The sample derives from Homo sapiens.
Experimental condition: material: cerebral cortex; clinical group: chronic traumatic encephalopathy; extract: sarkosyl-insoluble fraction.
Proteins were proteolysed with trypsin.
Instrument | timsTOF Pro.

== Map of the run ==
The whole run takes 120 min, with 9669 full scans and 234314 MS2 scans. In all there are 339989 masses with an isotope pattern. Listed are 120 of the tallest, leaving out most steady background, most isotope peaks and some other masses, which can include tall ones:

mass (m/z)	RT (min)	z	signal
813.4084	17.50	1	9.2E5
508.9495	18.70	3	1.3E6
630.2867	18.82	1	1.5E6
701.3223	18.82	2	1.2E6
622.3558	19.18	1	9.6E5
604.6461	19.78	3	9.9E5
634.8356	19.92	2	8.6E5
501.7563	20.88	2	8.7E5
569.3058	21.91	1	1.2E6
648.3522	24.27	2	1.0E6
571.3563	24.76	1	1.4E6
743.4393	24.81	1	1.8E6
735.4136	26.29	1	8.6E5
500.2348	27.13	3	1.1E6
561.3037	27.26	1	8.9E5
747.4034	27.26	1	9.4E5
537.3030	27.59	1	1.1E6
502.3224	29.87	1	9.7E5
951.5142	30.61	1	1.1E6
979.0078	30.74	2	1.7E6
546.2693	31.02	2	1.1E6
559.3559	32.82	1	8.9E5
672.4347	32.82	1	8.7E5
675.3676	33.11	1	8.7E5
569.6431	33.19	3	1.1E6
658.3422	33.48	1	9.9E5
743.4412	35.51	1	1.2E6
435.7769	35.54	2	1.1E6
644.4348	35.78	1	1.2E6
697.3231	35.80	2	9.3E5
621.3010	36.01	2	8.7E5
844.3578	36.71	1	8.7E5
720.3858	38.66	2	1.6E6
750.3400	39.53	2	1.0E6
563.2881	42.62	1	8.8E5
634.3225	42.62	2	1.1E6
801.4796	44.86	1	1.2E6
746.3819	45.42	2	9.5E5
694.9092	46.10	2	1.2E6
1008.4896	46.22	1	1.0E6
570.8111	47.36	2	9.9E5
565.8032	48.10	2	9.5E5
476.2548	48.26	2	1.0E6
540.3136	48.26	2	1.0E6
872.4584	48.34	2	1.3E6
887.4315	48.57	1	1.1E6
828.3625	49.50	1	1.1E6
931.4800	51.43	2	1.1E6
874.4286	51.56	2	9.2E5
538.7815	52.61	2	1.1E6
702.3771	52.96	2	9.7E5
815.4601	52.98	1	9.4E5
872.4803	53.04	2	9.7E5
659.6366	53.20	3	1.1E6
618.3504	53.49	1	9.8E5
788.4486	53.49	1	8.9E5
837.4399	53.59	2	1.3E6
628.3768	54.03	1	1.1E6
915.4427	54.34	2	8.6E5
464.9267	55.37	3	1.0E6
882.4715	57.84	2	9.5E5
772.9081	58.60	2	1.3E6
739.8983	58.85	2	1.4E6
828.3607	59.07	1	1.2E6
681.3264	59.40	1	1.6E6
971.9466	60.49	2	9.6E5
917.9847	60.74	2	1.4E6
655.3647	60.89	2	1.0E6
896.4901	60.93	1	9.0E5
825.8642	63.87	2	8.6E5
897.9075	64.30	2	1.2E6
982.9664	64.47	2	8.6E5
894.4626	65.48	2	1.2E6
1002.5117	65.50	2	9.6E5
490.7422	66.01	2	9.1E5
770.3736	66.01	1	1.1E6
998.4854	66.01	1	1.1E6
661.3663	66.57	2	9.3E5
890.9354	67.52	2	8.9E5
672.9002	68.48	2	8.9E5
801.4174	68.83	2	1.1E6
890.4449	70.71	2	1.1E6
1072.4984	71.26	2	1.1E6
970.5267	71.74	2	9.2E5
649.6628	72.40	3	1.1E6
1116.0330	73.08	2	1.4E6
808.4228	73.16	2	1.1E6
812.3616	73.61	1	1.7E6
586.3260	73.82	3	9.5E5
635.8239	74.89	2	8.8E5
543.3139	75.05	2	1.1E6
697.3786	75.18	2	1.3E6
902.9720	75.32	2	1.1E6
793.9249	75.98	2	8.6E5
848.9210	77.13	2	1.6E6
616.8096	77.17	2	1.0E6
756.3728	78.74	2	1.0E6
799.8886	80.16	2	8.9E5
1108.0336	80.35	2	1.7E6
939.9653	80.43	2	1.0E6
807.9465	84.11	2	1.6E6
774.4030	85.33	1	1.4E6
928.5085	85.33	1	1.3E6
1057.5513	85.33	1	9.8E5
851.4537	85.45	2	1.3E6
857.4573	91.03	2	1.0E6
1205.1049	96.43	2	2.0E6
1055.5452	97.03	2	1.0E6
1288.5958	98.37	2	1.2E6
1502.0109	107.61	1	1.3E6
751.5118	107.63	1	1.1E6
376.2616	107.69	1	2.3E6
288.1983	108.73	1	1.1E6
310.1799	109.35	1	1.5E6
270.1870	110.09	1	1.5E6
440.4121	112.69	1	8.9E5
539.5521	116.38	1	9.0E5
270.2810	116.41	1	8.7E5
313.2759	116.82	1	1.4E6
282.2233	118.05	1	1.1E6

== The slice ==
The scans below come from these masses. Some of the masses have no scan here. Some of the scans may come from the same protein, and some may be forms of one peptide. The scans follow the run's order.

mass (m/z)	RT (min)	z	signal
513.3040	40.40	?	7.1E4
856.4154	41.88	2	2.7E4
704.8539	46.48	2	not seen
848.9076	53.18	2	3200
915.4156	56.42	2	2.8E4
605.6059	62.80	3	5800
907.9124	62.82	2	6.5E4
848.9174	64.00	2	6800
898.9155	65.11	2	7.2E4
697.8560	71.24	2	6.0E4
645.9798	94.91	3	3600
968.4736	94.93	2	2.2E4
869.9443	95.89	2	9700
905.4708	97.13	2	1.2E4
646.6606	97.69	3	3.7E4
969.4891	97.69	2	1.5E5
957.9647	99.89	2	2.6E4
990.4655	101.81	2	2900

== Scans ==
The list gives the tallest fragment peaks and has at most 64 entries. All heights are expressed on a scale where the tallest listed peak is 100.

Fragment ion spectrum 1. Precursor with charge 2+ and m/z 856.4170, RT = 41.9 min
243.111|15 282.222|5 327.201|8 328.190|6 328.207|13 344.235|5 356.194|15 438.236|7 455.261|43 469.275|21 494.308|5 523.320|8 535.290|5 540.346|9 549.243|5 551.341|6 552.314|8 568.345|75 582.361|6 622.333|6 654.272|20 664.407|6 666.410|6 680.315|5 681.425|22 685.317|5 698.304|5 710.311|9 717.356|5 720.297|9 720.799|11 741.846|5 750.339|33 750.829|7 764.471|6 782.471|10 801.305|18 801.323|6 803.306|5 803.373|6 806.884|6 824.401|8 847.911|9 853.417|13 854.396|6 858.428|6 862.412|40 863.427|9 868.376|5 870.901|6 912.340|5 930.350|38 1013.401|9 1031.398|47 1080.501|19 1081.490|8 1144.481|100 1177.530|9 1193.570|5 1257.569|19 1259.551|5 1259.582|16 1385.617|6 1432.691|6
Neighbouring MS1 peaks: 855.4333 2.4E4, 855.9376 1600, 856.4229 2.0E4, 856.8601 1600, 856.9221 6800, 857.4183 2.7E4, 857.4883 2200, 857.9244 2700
Fragment matches: y6 (654.27), y7 +M(ox) (801.31), y8 +E (930.35), y9 +T (1031.40), y10 +L (1144.48), y11 +I (1257.57), y12 +Q (1385.62), y13^2+ +N (750.34), y14^2+ +I (806.88), b3 +VIN (327.20), b4 +Q (455.26), b5 +I (568.35), b6 +L (681.43), b7 +T (782.47), y8-H2O (912.34), y9-H2O (1013.40), y11-CH4SO (1193.57), b4-NH3 (438.24), b6-NH3 (664.41), b7-H2O (764.47), a5 (540.35), p-NH3^2+ (847.91), INQ internal (356.19), INQI internal (469.28)
Peptide call: VINQILTEM(ox)DGM(ox)STK
Conf.: 0.99
Other contenders: none close
From: Transitional endoplasmic reticulum ATPase (VCP, P55072)

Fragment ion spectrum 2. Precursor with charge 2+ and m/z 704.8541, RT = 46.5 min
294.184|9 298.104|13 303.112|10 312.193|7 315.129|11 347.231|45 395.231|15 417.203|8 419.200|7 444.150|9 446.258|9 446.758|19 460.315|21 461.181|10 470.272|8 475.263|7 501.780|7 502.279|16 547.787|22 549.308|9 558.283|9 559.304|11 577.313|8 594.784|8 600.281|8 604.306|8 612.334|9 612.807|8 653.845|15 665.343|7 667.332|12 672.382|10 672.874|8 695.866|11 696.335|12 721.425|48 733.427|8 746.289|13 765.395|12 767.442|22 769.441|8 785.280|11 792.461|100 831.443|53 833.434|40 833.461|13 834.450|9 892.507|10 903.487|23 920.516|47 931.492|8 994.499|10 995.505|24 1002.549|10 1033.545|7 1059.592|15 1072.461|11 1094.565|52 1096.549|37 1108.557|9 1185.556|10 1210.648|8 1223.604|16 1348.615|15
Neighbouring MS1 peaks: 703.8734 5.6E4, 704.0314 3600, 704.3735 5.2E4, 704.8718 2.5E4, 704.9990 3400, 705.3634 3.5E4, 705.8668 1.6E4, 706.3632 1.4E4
Fragment matches: y3 +SIK (347.23), y4 +I (460.32), y6 +NF (721.43), y7 +A (792.46), y8 +Q (920.52), y9 +C(pam) (1094.57), y9^2+ (547.79), y10 +E (1223.60), b3 +ANE (315.13), y8-NH3 (903.49), b3-NH3 (298.10), b7-NH3 (785.28), p-NH3^2+ (696.34)
Peptide call: ANEC(pam)QANFISIK
Conf.: 0.99
Other contenders: none close
From: Transitional endoplasmic reticulum ATPase (VCP, P55072)

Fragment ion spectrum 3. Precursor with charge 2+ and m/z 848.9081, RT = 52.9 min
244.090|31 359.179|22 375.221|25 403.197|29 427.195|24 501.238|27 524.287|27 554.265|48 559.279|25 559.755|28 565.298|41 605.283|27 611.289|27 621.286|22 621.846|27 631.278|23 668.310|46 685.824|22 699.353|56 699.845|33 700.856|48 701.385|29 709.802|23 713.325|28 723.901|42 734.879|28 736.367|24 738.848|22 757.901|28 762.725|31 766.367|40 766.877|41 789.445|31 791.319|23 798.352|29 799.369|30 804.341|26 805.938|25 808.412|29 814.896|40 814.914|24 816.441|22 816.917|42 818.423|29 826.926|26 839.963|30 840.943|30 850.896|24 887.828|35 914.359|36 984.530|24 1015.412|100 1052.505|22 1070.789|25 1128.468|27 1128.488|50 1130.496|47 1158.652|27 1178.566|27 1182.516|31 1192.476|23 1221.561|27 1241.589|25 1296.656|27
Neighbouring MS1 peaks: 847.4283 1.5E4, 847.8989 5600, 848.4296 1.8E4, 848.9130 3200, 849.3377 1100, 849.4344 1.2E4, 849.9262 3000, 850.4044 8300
Fragment matches: y8 (914.36), y9 +T (1015.41), y10 +L (1128.49), y11 +I (1241.59), y11^2+ (621.29), y14^2+ +IN(deam)Q (799.37)
Peptide call: VIN(deam)QILTEM(ox)DGMSTK
Conf.: 0.35
Other contenders: VINQ(deam)ILTEM(ox)DGMSTK 0.15; VINQ(deam)ILTEMDGM(ox)STK 0.10
From: Transitional endoplasmic reticulum ATPase (VCP, P55072), if the peptide is right

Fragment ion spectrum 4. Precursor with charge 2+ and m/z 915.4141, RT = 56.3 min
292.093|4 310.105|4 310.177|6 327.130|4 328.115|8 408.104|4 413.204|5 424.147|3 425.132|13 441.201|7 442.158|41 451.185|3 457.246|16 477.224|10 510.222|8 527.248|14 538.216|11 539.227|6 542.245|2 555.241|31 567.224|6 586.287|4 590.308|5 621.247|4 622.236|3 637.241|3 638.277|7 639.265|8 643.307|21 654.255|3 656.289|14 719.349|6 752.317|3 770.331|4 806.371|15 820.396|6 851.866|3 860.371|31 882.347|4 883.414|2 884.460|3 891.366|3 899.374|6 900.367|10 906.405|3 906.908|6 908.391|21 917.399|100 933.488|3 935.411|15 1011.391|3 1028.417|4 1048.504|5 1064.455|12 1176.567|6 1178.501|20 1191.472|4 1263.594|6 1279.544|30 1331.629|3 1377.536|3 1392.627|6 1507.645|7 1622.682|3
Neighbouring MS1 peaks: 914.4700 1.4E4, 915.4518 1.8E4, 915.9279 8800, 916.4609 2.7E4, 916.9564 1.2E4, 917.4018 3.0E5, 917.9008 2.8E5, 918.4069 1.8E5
Fragment matches: y3 +C(pam)QR (477.22), y4 +I (590.31), y5 +E (719.35), y6 +T (820.40), y7 +L (933.49), y8 +D (1048.50), y10 +GA (1176.57), y11 +S (1263.59), b5 (567.22), b6 +S (654.26), a5 (539.23), p-CH4SO^2+ (883.41), p-H2O^2+ (906.41), p-H2O^2+ M+1 (906.91)
Peptide call: M(ox)TNGFSGADLTEIC(pam)QR
Conf.: 0.90
Other contenders: none close
From: Transitional endoplasmic reticulum ATPase (VCP, P55072)

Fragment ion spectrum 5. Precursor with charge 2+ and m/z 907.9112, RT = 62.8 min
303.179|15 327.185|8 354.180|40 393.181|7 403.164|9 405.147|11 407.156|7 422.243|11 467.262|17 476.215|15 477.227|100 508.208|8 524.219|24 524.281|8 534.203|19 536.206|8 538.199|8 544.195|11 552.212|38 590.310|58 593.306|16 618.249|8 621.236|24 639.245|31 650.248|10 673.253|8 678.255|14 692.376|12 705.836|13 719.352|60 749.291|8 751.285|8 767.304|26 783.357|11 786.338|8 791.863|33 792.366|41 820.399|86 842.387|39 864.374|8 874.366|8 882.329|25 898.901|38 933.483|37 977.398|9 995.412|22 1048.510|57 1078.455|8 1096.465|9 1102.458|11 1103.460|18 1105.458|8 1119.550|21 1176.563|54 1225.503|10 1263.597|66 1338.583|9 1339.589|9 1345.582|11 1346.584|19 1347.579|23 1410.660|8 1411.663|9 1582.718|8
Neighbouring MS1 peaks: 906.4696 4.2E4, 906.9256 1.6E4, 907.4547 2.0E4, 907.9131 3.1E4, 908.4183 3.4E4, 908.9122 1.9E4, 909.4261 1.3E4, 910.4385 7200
Compared with scan 4, this peptide measures about 15.01 Da lighter. Recurring here: scan 4's y3, y4, y5, y6, y7, y8, y10 and y11. Shifted by that mass: that scan's b5 to 552.21, b6 to 639.25.
Fragment matches: y2 +QR (303.18), y3 +C(pam) (477.23), y4 +I (590.31), y5 +E (719.35), y6 +T (820.40), y7 +L (933.48), y8 +D (1048.51), y9 +A (1119.55), y10 +G (1176.56), y11 +S (1263.60), y12 +F (1410.66), y12^2+ (705.84), y14 +N(deam)G (1582.72), y14^2+ (791.86), y15^2+ +T (842.39), b4 (405.15), b5 +F (552.21), b6 +S (639.25), b8 +GA (767.30), b9 +D (882.33), b10 +L (995.41), b11 +T (1096.47), b12 +E (1225.50), b13 +I (1338.58), y14-NH3^2+ (783.36), b5-H2O (534.20), b6-H2O (621.24), b7-H2O (678.26), b8-H2O (749.29), b10-H2O (977.40), b11-H2O (1078.46), a5 (524.22), p-H2O^2+ (898.90), N(deam)GFS internal (407.16), y14^2+ M+1 (792.37), b13 M+1 (1339.59), y12 M+1 (1411.66)
Peptide call: MTN(deam)GFSGADLTEIC(pam)QR
Conf.: 0.98
Other contenders: none close
From: Transitional endoplasmic reticulum ATPase (VCP, P55072)

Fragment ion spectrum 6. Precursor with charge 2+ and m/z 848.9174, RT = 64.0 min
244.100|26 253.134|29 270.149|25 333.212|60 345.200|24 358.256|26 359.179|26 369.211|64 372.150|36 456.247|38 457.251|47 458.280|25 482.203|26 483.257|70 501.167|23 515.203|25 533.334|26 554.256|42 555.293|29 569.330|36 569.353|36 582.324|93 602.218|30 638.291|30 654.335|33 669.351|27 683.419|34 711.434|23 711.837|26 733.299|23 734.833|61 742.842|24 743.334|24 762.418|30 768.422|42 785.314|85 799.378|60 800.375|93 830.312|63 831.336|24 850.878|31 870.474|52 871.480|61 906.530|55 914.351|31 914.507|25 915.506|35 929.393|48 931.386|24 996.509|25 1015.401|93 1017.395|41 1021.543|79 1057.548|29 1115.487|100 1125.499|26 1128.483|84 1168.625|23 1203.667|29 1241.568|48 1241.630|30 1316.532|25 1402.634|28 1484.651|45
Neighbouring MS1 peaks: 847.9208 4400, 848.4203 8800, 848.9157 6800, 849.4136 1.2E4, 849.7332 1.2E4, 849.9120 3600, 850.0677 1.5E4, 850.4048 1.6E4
Fragment matches: y6 (638.29), y7 +M(ox) (785.31), y8 +E (914.35), y9 +T (1015.40), y10 +L (1128.48), y11 +I (1241.57), y13 +N(deam)Q (1484.65), y13^2+ (742.84), y14^2+ +I (799.38), b4 (456.25), b5 +I (569.33)
Peptide call: VIN(deam)QILTEM(ox)DGMSTK
Conf.: 0.70
Other contenders: VINQ(deam)ILTEM(ox)DGMSTK 0.15; VIN(deam)QILTEMDGM(ox)STK 0.15
From: Transitional endoplasmic reticulum ATPase (VCP, P55072)

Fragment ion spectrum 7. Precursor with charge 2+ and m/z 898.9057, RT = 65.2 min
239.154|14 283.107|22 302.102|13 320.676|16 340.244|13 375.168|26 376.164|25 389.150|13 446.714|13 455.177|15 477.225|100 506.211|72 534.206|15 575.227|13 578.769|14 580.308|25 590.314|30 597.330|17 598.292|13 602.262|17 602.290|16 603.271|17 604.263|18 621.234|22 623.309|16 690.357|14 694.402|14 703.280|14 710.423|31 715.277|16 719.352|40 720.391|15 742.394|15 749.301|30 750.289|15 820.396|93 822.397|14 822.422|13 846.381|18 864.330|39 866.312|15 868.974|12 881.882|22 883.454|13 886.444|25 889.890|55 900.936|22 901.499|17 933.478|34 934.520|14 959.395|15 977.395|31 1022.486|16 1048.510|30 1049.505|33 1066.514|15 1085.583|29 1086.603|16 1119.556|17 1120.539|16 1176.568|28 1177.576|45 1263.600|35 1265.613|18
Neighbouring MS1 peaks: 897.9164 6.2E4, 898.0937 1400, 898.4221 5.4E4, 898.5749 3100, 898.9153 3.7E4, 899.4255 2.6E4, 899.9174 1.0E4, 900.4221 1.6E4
Compared with scan 5, the neutral mass is about 18.01 Da lighter. Shared peaks include that scan's y4, y5, y6, y7, y8, y9, y10 and y11. Moved by the same mass: scan 5's b5 to 534.21, b6 to 621.23, b8 to 749.30, b9 to 864.33, b10 to 977.40.
Fragment matches: y3 +C(pam)QR (477.23), y4 +I (590.31), y5 +E (719.35), y6 +T (820.40), y7 +L (933.48), y8 +D (1048.51), y9 +A (1119.56), y10 +G (1176.57), y11 +S (1263.60), b5 (534.21), b6 +S (621.23), b8 +GA (749.30), b9 +D (864.33), b10 +L (977.40), y11-H2O^2+ (623.31), b10-H2O (959.40), a5 (506.21), p-H2O^2+ (889.89), y8 M+1 (1049.51)
Peptide call: MTN(-nh3)GFSGADLTEIC(pam)QR
Conf.: 0.70
Other contenders: none close
From: Transitional endoplasmic reticulum ATPase (VCP, P55072), if the peptide is right

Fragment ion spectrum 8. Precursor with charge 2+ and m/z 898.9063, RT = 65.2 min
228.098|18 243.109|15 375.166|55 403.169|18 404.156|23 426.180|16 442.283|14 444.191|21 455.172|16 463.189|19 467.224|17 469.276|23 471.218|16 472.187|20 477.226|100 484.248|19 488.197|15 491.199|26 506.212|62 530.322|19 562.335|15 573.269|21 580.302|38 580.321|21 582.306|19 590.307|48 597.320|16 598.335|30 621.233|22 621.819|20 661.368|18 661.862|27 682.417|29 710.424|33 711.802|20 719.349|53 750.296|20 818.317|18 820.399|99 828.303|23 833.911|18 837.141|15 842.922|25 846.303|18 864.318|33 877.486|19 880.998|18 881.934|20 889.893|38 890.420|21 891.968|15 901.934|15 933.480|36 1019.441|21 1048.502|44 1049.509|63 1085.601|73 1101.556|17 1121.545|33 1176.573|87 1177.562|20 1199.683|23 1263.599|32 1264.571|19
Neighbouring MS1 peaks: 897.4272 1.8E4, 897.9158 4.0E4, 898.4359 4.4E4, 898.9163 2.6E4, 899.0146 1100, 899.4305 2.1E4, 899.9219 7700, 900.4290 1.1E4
Against scan 5, the neutral mass is about 18.01 Da lighter. Recurring here: that scan's y3, y4, y5, y6, y7, y8, y10 and y11. Shifted by that mass: that scan's b6 to 621.23, b9 to 864.32.
Fragment matches: y3 +C(pam)QR (477.23), y4 +I (590.31), y5 +E (719.35), y6 +T (820.40), y7 +L (933.48), y8 +D (1048.50), y10 +GA (1176.57), y11 +S (1263.60), b6 (621.23), b9 +GAD (864.32), b9-H2O (846.30), p-H2O^2+ (889.89)
Peptide call: MTN(-nh3)GFSGADLTEIC(pam)QR
Conf.: 0.60
Other contenders: none close
From: Transitional endoplasmic reticulum ATPase (VCP, P55072), if the peptide is right

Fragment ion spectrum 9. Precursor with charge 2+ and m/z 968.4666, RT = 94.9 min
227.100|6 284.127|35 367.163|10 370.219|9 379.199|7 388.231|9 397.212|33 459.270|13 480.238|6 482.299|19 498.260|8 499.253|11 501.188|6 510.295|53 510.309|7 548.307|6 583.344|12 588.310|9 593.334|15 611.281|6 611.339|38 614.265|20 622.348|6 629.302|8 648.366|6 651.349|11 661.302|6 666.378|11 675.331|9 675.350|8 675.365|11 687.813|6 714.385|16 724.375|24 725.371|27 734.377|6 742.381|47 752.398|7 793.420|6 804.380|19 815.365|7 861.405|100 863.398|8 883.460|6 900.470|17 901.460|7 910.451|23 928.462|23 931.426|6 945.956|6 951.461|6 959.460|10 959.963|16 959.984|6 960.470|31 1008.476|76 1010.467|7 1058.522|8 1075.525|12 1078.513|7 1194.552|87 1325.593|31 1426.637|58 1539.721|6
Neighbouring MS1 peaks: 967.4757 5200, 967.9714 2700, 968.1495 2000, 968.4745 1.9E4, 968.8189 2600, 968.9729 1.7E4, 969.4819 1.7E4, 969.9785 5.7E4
Fragment matches: y3 +NVR (388.23), y4 +A (459.27), y5 +E (588.31), y6 +S (675.35), y7 +E (804.38), y8 +G (861.41), y9 +F (1008.48), y10 +W (1194.55), y11 +M (1325.59), y12 +T (1426.64), y13 +L (1539.72), b3 +GPE (284.13), b4 +L (397.21), b5 +L (510.30), b6 +T (611.34), b7 +M (742.38), b8 +W (928.46), b9 +F (1075.53), y3-H2O (370.22), b4-H2O (379.20), b6-H2O (593.33), b7-H2O (724.38), b8-H2O (910.45), a5 (482.30), a6 (583.34), a7 (714.39), a8 (900.47), p-H2O^2+ (959.46), p-NH3^2+ (959.96), p-NH3^2+ M+1 (960.47)
Peptide call: GPELLTMWFGESEANVR
Conf.: 0.98
Other contenders: none close
From: Transitional endoplasmic reticulum ATPase (VCP, P55072)

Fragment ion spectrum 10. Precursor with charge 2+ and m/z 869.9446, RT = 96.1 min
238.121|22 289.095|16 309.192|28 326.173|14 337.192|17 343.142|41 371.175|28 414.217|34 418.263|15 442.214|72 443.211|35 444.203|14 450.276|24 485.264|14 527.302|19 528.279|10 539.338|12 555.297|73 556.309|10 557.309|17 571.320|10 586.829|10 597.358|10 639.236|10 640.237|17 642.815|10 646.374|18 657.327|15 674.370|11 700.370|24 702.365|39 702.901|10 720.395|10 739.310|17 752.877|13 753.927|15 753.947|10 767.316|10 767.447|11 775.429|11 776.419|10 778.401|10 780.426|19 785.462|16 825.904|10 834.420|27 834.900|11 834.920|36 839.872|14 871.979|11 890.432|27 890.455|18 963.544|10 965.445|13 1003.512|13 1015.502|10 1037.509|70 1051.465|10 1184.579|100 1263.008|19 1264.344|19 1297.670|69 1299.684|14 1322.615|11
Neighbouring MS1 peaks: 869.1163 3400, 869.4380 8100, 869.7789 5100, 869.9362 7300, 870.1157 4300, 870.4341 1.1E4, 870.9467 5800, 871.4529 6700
Fragment matches: y4 (418.26), y6 +LD (646.37), y7 +E (775.43), y8 +D (890.46), y9 +F (1037.51), y10 +F (1184.58), y11 +L (1297.67), y14^2+ +PC(pam)V (834.42), b3 +APC(pam) (343.14), b4 +V (442.21), b5 +L (555.30), b6 +F (702.37), y14-NH3^2+ (825.90), a4 (414.22), a5 (527.30), a6 (674.37), PC(pam)V internal (371.18), y14^2+ M+1 (834.92)
Peptide call: APC(pam)VLFFDELDSIAK
Conf.: 0.99
Other contenders: none close
From: Transitional endoplasmic reticulum ATPase (VCP, P55072)

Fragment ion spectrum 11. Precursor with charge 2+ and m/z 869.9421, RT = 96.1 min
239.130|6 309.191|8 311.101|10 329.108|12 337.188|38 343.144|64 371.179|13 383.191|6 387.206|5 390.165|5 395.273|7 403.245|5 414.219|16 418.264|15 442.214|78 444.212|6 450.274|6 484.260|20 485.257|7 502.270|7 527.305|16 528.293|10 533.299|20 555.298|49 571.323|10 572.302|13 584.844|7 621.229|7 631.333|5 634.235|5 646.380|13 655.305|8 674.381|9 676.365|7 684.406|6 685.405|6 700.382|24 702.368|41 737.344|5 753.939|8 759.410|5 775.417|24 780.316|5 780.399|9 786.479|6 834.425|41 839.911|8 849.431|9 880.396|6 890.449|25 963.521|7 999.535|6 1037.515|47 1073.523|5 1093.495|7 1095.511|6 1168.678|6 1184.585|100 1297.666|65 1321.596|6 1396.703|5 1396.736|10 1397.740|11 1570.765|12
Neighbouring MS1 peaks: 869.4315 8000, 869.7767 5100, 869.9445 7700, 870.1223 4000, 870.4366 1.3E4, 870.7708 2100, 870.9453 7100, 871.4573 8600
The same precursor as scan 10 and at about the same time. The peaks in common include that scan's y4, y6, y7, y8, y9, y10, y11 and y14^2+.
Fragment matches: y4 (418.26), y5 +D (533.30), y6 +L (646.38), y7 +E (775.42), y8 +D (890.45), y9 +F (1037.52), y10 +F (1184.59), y11 +L (1297.67), y12 +V (1396.74), y13 +C(pam) (1570.77), y14^2+ +P (834.43), b3 +APC(pam) (343.14), b4 +V (442.21), b5 +L (555.30), b6 +F (702.37), b7 +F (849.43), b9 +DE (1093.50), b11 +LD (1321.60), a4 (414.22), a5 (527.31), C(pam)VL internal (387.21), PC(pam)VL internal (484.26), y12 M+1 (1397.74)
Peptide call: APC(pam)VLFFDELDSIAK
Conf.: 0.99
Other contenders: none close
From: Transitional endoplasmic reticulum ATPase (VCP, P55072)

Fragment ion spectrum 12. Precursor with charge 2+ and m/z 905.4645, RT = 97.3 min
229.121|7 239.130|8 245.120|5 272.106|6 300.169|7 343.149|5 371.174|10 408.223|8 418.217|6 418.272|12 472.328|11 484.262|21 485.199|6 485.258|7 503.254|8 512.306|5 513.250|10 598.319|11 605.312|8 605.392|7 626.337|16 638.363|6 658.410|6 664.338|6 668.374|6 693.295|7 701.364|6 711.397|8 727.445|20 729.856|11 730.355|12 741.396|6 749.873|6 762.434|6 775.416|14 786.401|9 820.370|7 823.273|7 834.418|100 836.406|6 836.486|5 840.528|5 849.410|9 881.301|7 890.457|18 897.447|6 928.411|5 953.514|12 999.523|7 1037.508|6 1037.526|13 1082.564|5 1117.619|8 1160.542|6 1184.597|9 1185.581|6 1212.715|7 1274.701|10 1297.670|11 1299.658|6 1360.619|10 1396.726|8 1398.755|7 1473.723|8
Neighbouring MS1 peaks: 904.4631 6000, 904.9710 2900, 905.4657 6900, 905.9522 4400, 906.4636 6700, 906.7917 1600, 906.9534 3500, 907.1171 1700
Against scan 10, this peptide measures about 71.04 Da heavier. The peaks in common include that scan's y4, y7, y8, y9, y10, y11 and y14^2+. Moved by the same mass: that scan's b4 to 513.25 (b5 here), b5 to 626.34 (b6 here).
Fragment matches: y4 (418.27), y7 +ELD (775.42), y8 +D (890.46), y9 +F (1037.51), y10 +F (1184.60), y11 +L (1297.67), y12 +V (1396.73), y14^2+ +PC(pam) (834.42), b5 (513.25), b6 +L (626.34), a5 (485.26), PC(pam)V internal (371.17), PC(pam)VL internal (484.26)
Peptide call: AAPC(pam)VLFFDELDSIAK
Conf.: 0.99
Other contenders: none close
From: Transitional endoplasmic reticulum ATPase (VCP, P55072)

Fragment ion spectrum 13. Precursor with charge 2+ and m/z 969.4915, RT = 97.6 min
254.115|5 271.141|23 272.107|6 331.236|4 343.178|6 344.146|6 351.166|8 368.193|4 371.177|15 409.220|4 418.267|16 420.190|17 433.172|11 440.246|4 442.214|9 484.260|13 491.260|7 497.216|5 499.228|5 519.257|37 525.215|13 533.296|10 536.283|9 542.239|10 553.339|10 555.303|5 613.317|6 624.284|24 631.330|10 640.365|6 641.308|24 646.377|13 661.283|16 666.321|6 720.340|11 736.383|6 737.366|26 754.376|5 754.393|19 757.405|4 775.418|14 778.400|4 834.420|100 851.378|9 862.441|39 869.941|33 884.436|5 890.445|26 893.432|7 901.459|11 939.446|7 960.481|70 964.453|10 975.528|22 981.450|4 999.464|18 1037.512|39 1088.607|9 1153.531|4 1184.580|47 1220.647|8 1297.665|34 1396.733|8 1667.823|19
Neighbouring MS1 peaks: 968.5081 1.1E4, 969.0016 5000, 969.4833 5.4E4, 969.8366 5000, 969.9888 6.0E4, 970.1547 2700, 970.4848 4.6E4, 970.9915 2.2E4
Against scan 12, this peptide measures about 128.05 Da heavier. Recurring here: scan 12's y4, y7, y8, y9, y10, y11, y12 and y14^2+. Moved by the same mass: that scan's b5 to 641.31 (b6 here), b6 to 754.39 (b7 here).
Fragment matches: y3 +IAK (331.24), y4 +S (418.27), y5 +D (533.30), y6 +L (646.38), y7 +E (775.42), y8 +D (890.45), y9 +F (1037.51), y9^2+ (519.26), y10 +F (1184.58), y11 +L (1297.67), y12 +V (1396.73), y14 +PC(pam) (1667.82), y14^2+ (834.42), y15^2+ +A (869.94), b3 +QAA (271.14), b4 +P (368.19), b5 +C(pam) (542.24), b6 +V (641.31), b7 +L (754.39), b8 +F (901.46), y7-H2O (757.41), b3-NH3 (254.12), b4-NH3 (351.17), b5-NH3 (525.22), b6-NH3 (624.28), b7-H2O (736.38), b7-NH3 (737.37), b8-NH3 (884.44), p-H2O^2+ (960.48), PC(pam) internal (272.11), PC(pam)V internal (371.18), APC(pam)V internal (442.21), PC(pam)VL internal (484.26), PC(pam)VLF internal (631.33), PC(pam)VLFF internal (778.40)
Peptide call: QAAPC(pam)VLFFDELDSIAK
Conf.: 0.99
Other contenders: none close
From: Transitional endoplasmic reticulum ATPase (VCP, P55072)
Probable co-eluting peptide: LAMQEFMILPVGAESFR, 2+, precursor 970.00. Ions: y3 (409.22), y6 (666.32), b6 (720.34), b7 (851.38), y8 (862.44), y9 (975.53), y10 (1088.61)

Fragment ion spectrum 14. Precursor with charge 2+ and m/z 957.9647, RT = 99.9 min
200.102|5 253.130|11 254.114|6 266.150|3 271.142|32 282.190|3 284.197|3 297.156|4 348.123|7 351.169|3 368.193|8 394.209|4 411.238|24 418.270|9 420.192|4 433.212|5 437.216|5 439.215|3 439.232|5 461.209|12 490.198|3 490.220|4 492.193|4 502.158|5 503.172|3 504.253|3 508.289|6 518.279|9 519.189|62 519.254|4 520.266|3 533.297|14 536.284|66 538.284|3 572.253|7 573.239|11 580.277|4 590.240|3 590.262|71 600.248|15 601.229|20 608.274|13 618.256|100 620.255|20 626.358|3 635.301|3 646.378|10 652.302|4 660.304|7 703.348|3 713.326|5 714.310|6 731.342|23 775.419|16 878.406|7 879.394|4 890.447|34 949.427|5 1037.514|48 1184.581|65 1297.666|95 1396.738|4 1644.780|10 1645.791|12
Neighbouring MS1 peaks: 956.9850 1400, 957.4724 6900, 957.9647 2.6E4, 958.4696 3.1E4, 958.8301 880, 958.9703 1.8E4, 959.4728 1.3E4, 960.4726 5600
Relative to scan 13, the neutral mass is about 23.05 Da lighter. Recurring here: scan 13's y6, y7, y8, y9, y9^2+, y10, y11 and y12. Moved by the same mass: scan 13's b5 to 519.19, b6 to 618.26, b7 to 731.34, b8 to 878.41, y14 to 1644.78.
Fragment matches: y4 (418.27), y5 +D (533.30), y6 +L (646.38), y7 +E (775.42), y8 +D (890.45), y9 +F (1037.51), y9^2+ (519.25), y10 +F (1184.58), y11 +L (1297.67), y12 +V (1396.74), y14 +PC(triox) (1644.78), b2 +QA (200.10), b3 +A (271.14), b4 +P (368.19), b5 +C(triox) (519.19), b6 +V (618.26), b7 +L (731.34), b8 +F (878.41), y8-NH3^2+ (437.22), b3-H2O (253.13), b3-NH3 (254.11), b4-NH3 (351.17), b5-NH3 (502.16), b6-H2O (600.25), b6-NH3 (601.23), b7-H2O (713.33), b7-NH3 (714.31), a6 (590.26), a7 (703.35), PC(triox)V internal (348.12), PC(triox)VL internal (461.21), PC(triox)VLF internal (608.27), y14 M+1 (1645.79)
Peptide call: QAAPC(triox)VLFFDELDSIAK
Conf.: 0.90
Other contenders: none close
From: Transitional endoplasmic reticulum ATPase (VCP, P55072)

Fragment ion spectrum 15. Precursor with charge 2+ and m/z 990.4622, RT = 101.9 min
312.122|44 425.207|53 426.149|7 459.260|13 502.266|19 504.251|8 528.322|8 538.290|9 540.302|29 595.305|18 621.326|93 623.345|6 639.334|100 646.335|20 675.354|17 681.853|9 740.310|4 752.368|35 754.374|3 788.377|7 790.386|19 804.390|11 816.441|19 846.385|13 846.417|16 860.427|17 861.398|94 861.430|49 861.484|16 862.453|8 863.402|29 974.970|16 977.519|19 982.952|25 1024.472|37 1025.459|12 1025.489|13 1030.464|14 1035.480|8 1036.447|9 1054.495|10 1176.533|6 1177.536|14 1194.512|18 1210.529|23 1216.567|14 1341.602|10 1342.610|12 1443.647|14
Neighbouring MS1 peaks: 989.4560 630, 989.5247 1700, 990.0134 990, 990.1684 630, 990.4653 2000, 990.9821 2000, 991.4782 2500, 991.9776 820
Compared with scan 9, this peptide measures about 43.99 Da heavier. Recurring here: that scan's y4, y6, y7 and y8.
Fragment matches: y4 (459.26), y6 +SE (675.35), y7 +E (804.39), y8 +G (861.40), y11 +M(ox)WF (1341.60), b3 +(fo)-GPE (312.12), b4 +L (425.21), b5 +L (538.29), b6 +T (639.33), b10 (1176.53), y10-NH3 (1177.54), b6-H2O (621.33), y11 M+1 (1342.61)
Peptide call: (fo)-GPELLTM(ox)WFGESEANVR
Conf.: 0.65
Other contenders: (fo)-GPELLTMW(ox)FGESEANVR 0.25
From: Transitional endoplasmic reticulum ATPase (VCP, P55072)

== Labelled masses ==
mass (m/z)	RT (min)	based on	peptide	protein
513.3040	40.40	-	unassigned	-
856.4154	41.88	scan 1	VINQILTEM(ox)DGM(ox)STK	VCP
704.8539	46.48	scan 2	ANEC(pam)QANFISIK	VCP
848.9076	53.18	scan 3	VIN(deam)QILTEM(ox)DGMSTK (only a guess)	VCP, if the peptide is right
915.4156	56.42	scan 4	M(ox)TNGFSGADLTEIC(pam)QR	VCP
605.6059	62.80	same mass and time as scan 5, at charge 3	MTN(deam)GFSGADLTEIC(pam)QR	VCP
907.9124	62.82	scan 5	MTN(deam)GFSGADLTEIC(pam)QR	VCP
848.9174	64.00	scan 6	VIN(deam)QILTEM(ox)DGMSTK (site uncertain)	VCP
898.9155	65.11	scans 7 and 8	MTN(-nh3)GFSGADLTEIC(pam)QR (uncertain)	VCP, if the peptide is right
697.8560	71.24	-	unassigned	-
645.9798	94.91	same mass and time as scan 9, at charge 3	GPELLTMWFGESEANVR	VCP
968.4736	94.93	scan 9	GPELLTMWFGESEANVR	VCP
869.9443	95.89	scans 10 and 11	APC(pam)VLFFDELDSIAK	VCP
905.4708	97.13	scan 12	AAPC(pam)VLFFDELDSIAK	VCP
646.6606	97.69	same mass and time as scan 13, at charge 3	QAAPC(pam)VLFFDELDSIAK	VCP
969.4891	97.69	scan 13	QAAPC(pam)VLFFDELDSIAK	VCP
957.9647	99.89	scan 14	QAAPC(triox)VLFFDELDSIAK	VCP
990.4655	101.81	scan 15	(fo)-GPELLTM(ox)WFGESEANVR (site uncertain)	VCP

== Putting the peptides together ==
- Scans 1, 2, 4, 5, 6, 9, 10, 11, 12, 13, 14 and 15: 7 peptides of Transitional endoplasmic reticulum ATPase (VCP, P55072). These scans cover residues 532-560, 568-584, 600-614 and 678-693 of its 806 residues. Scans 3, 7 and 8 may belong here too.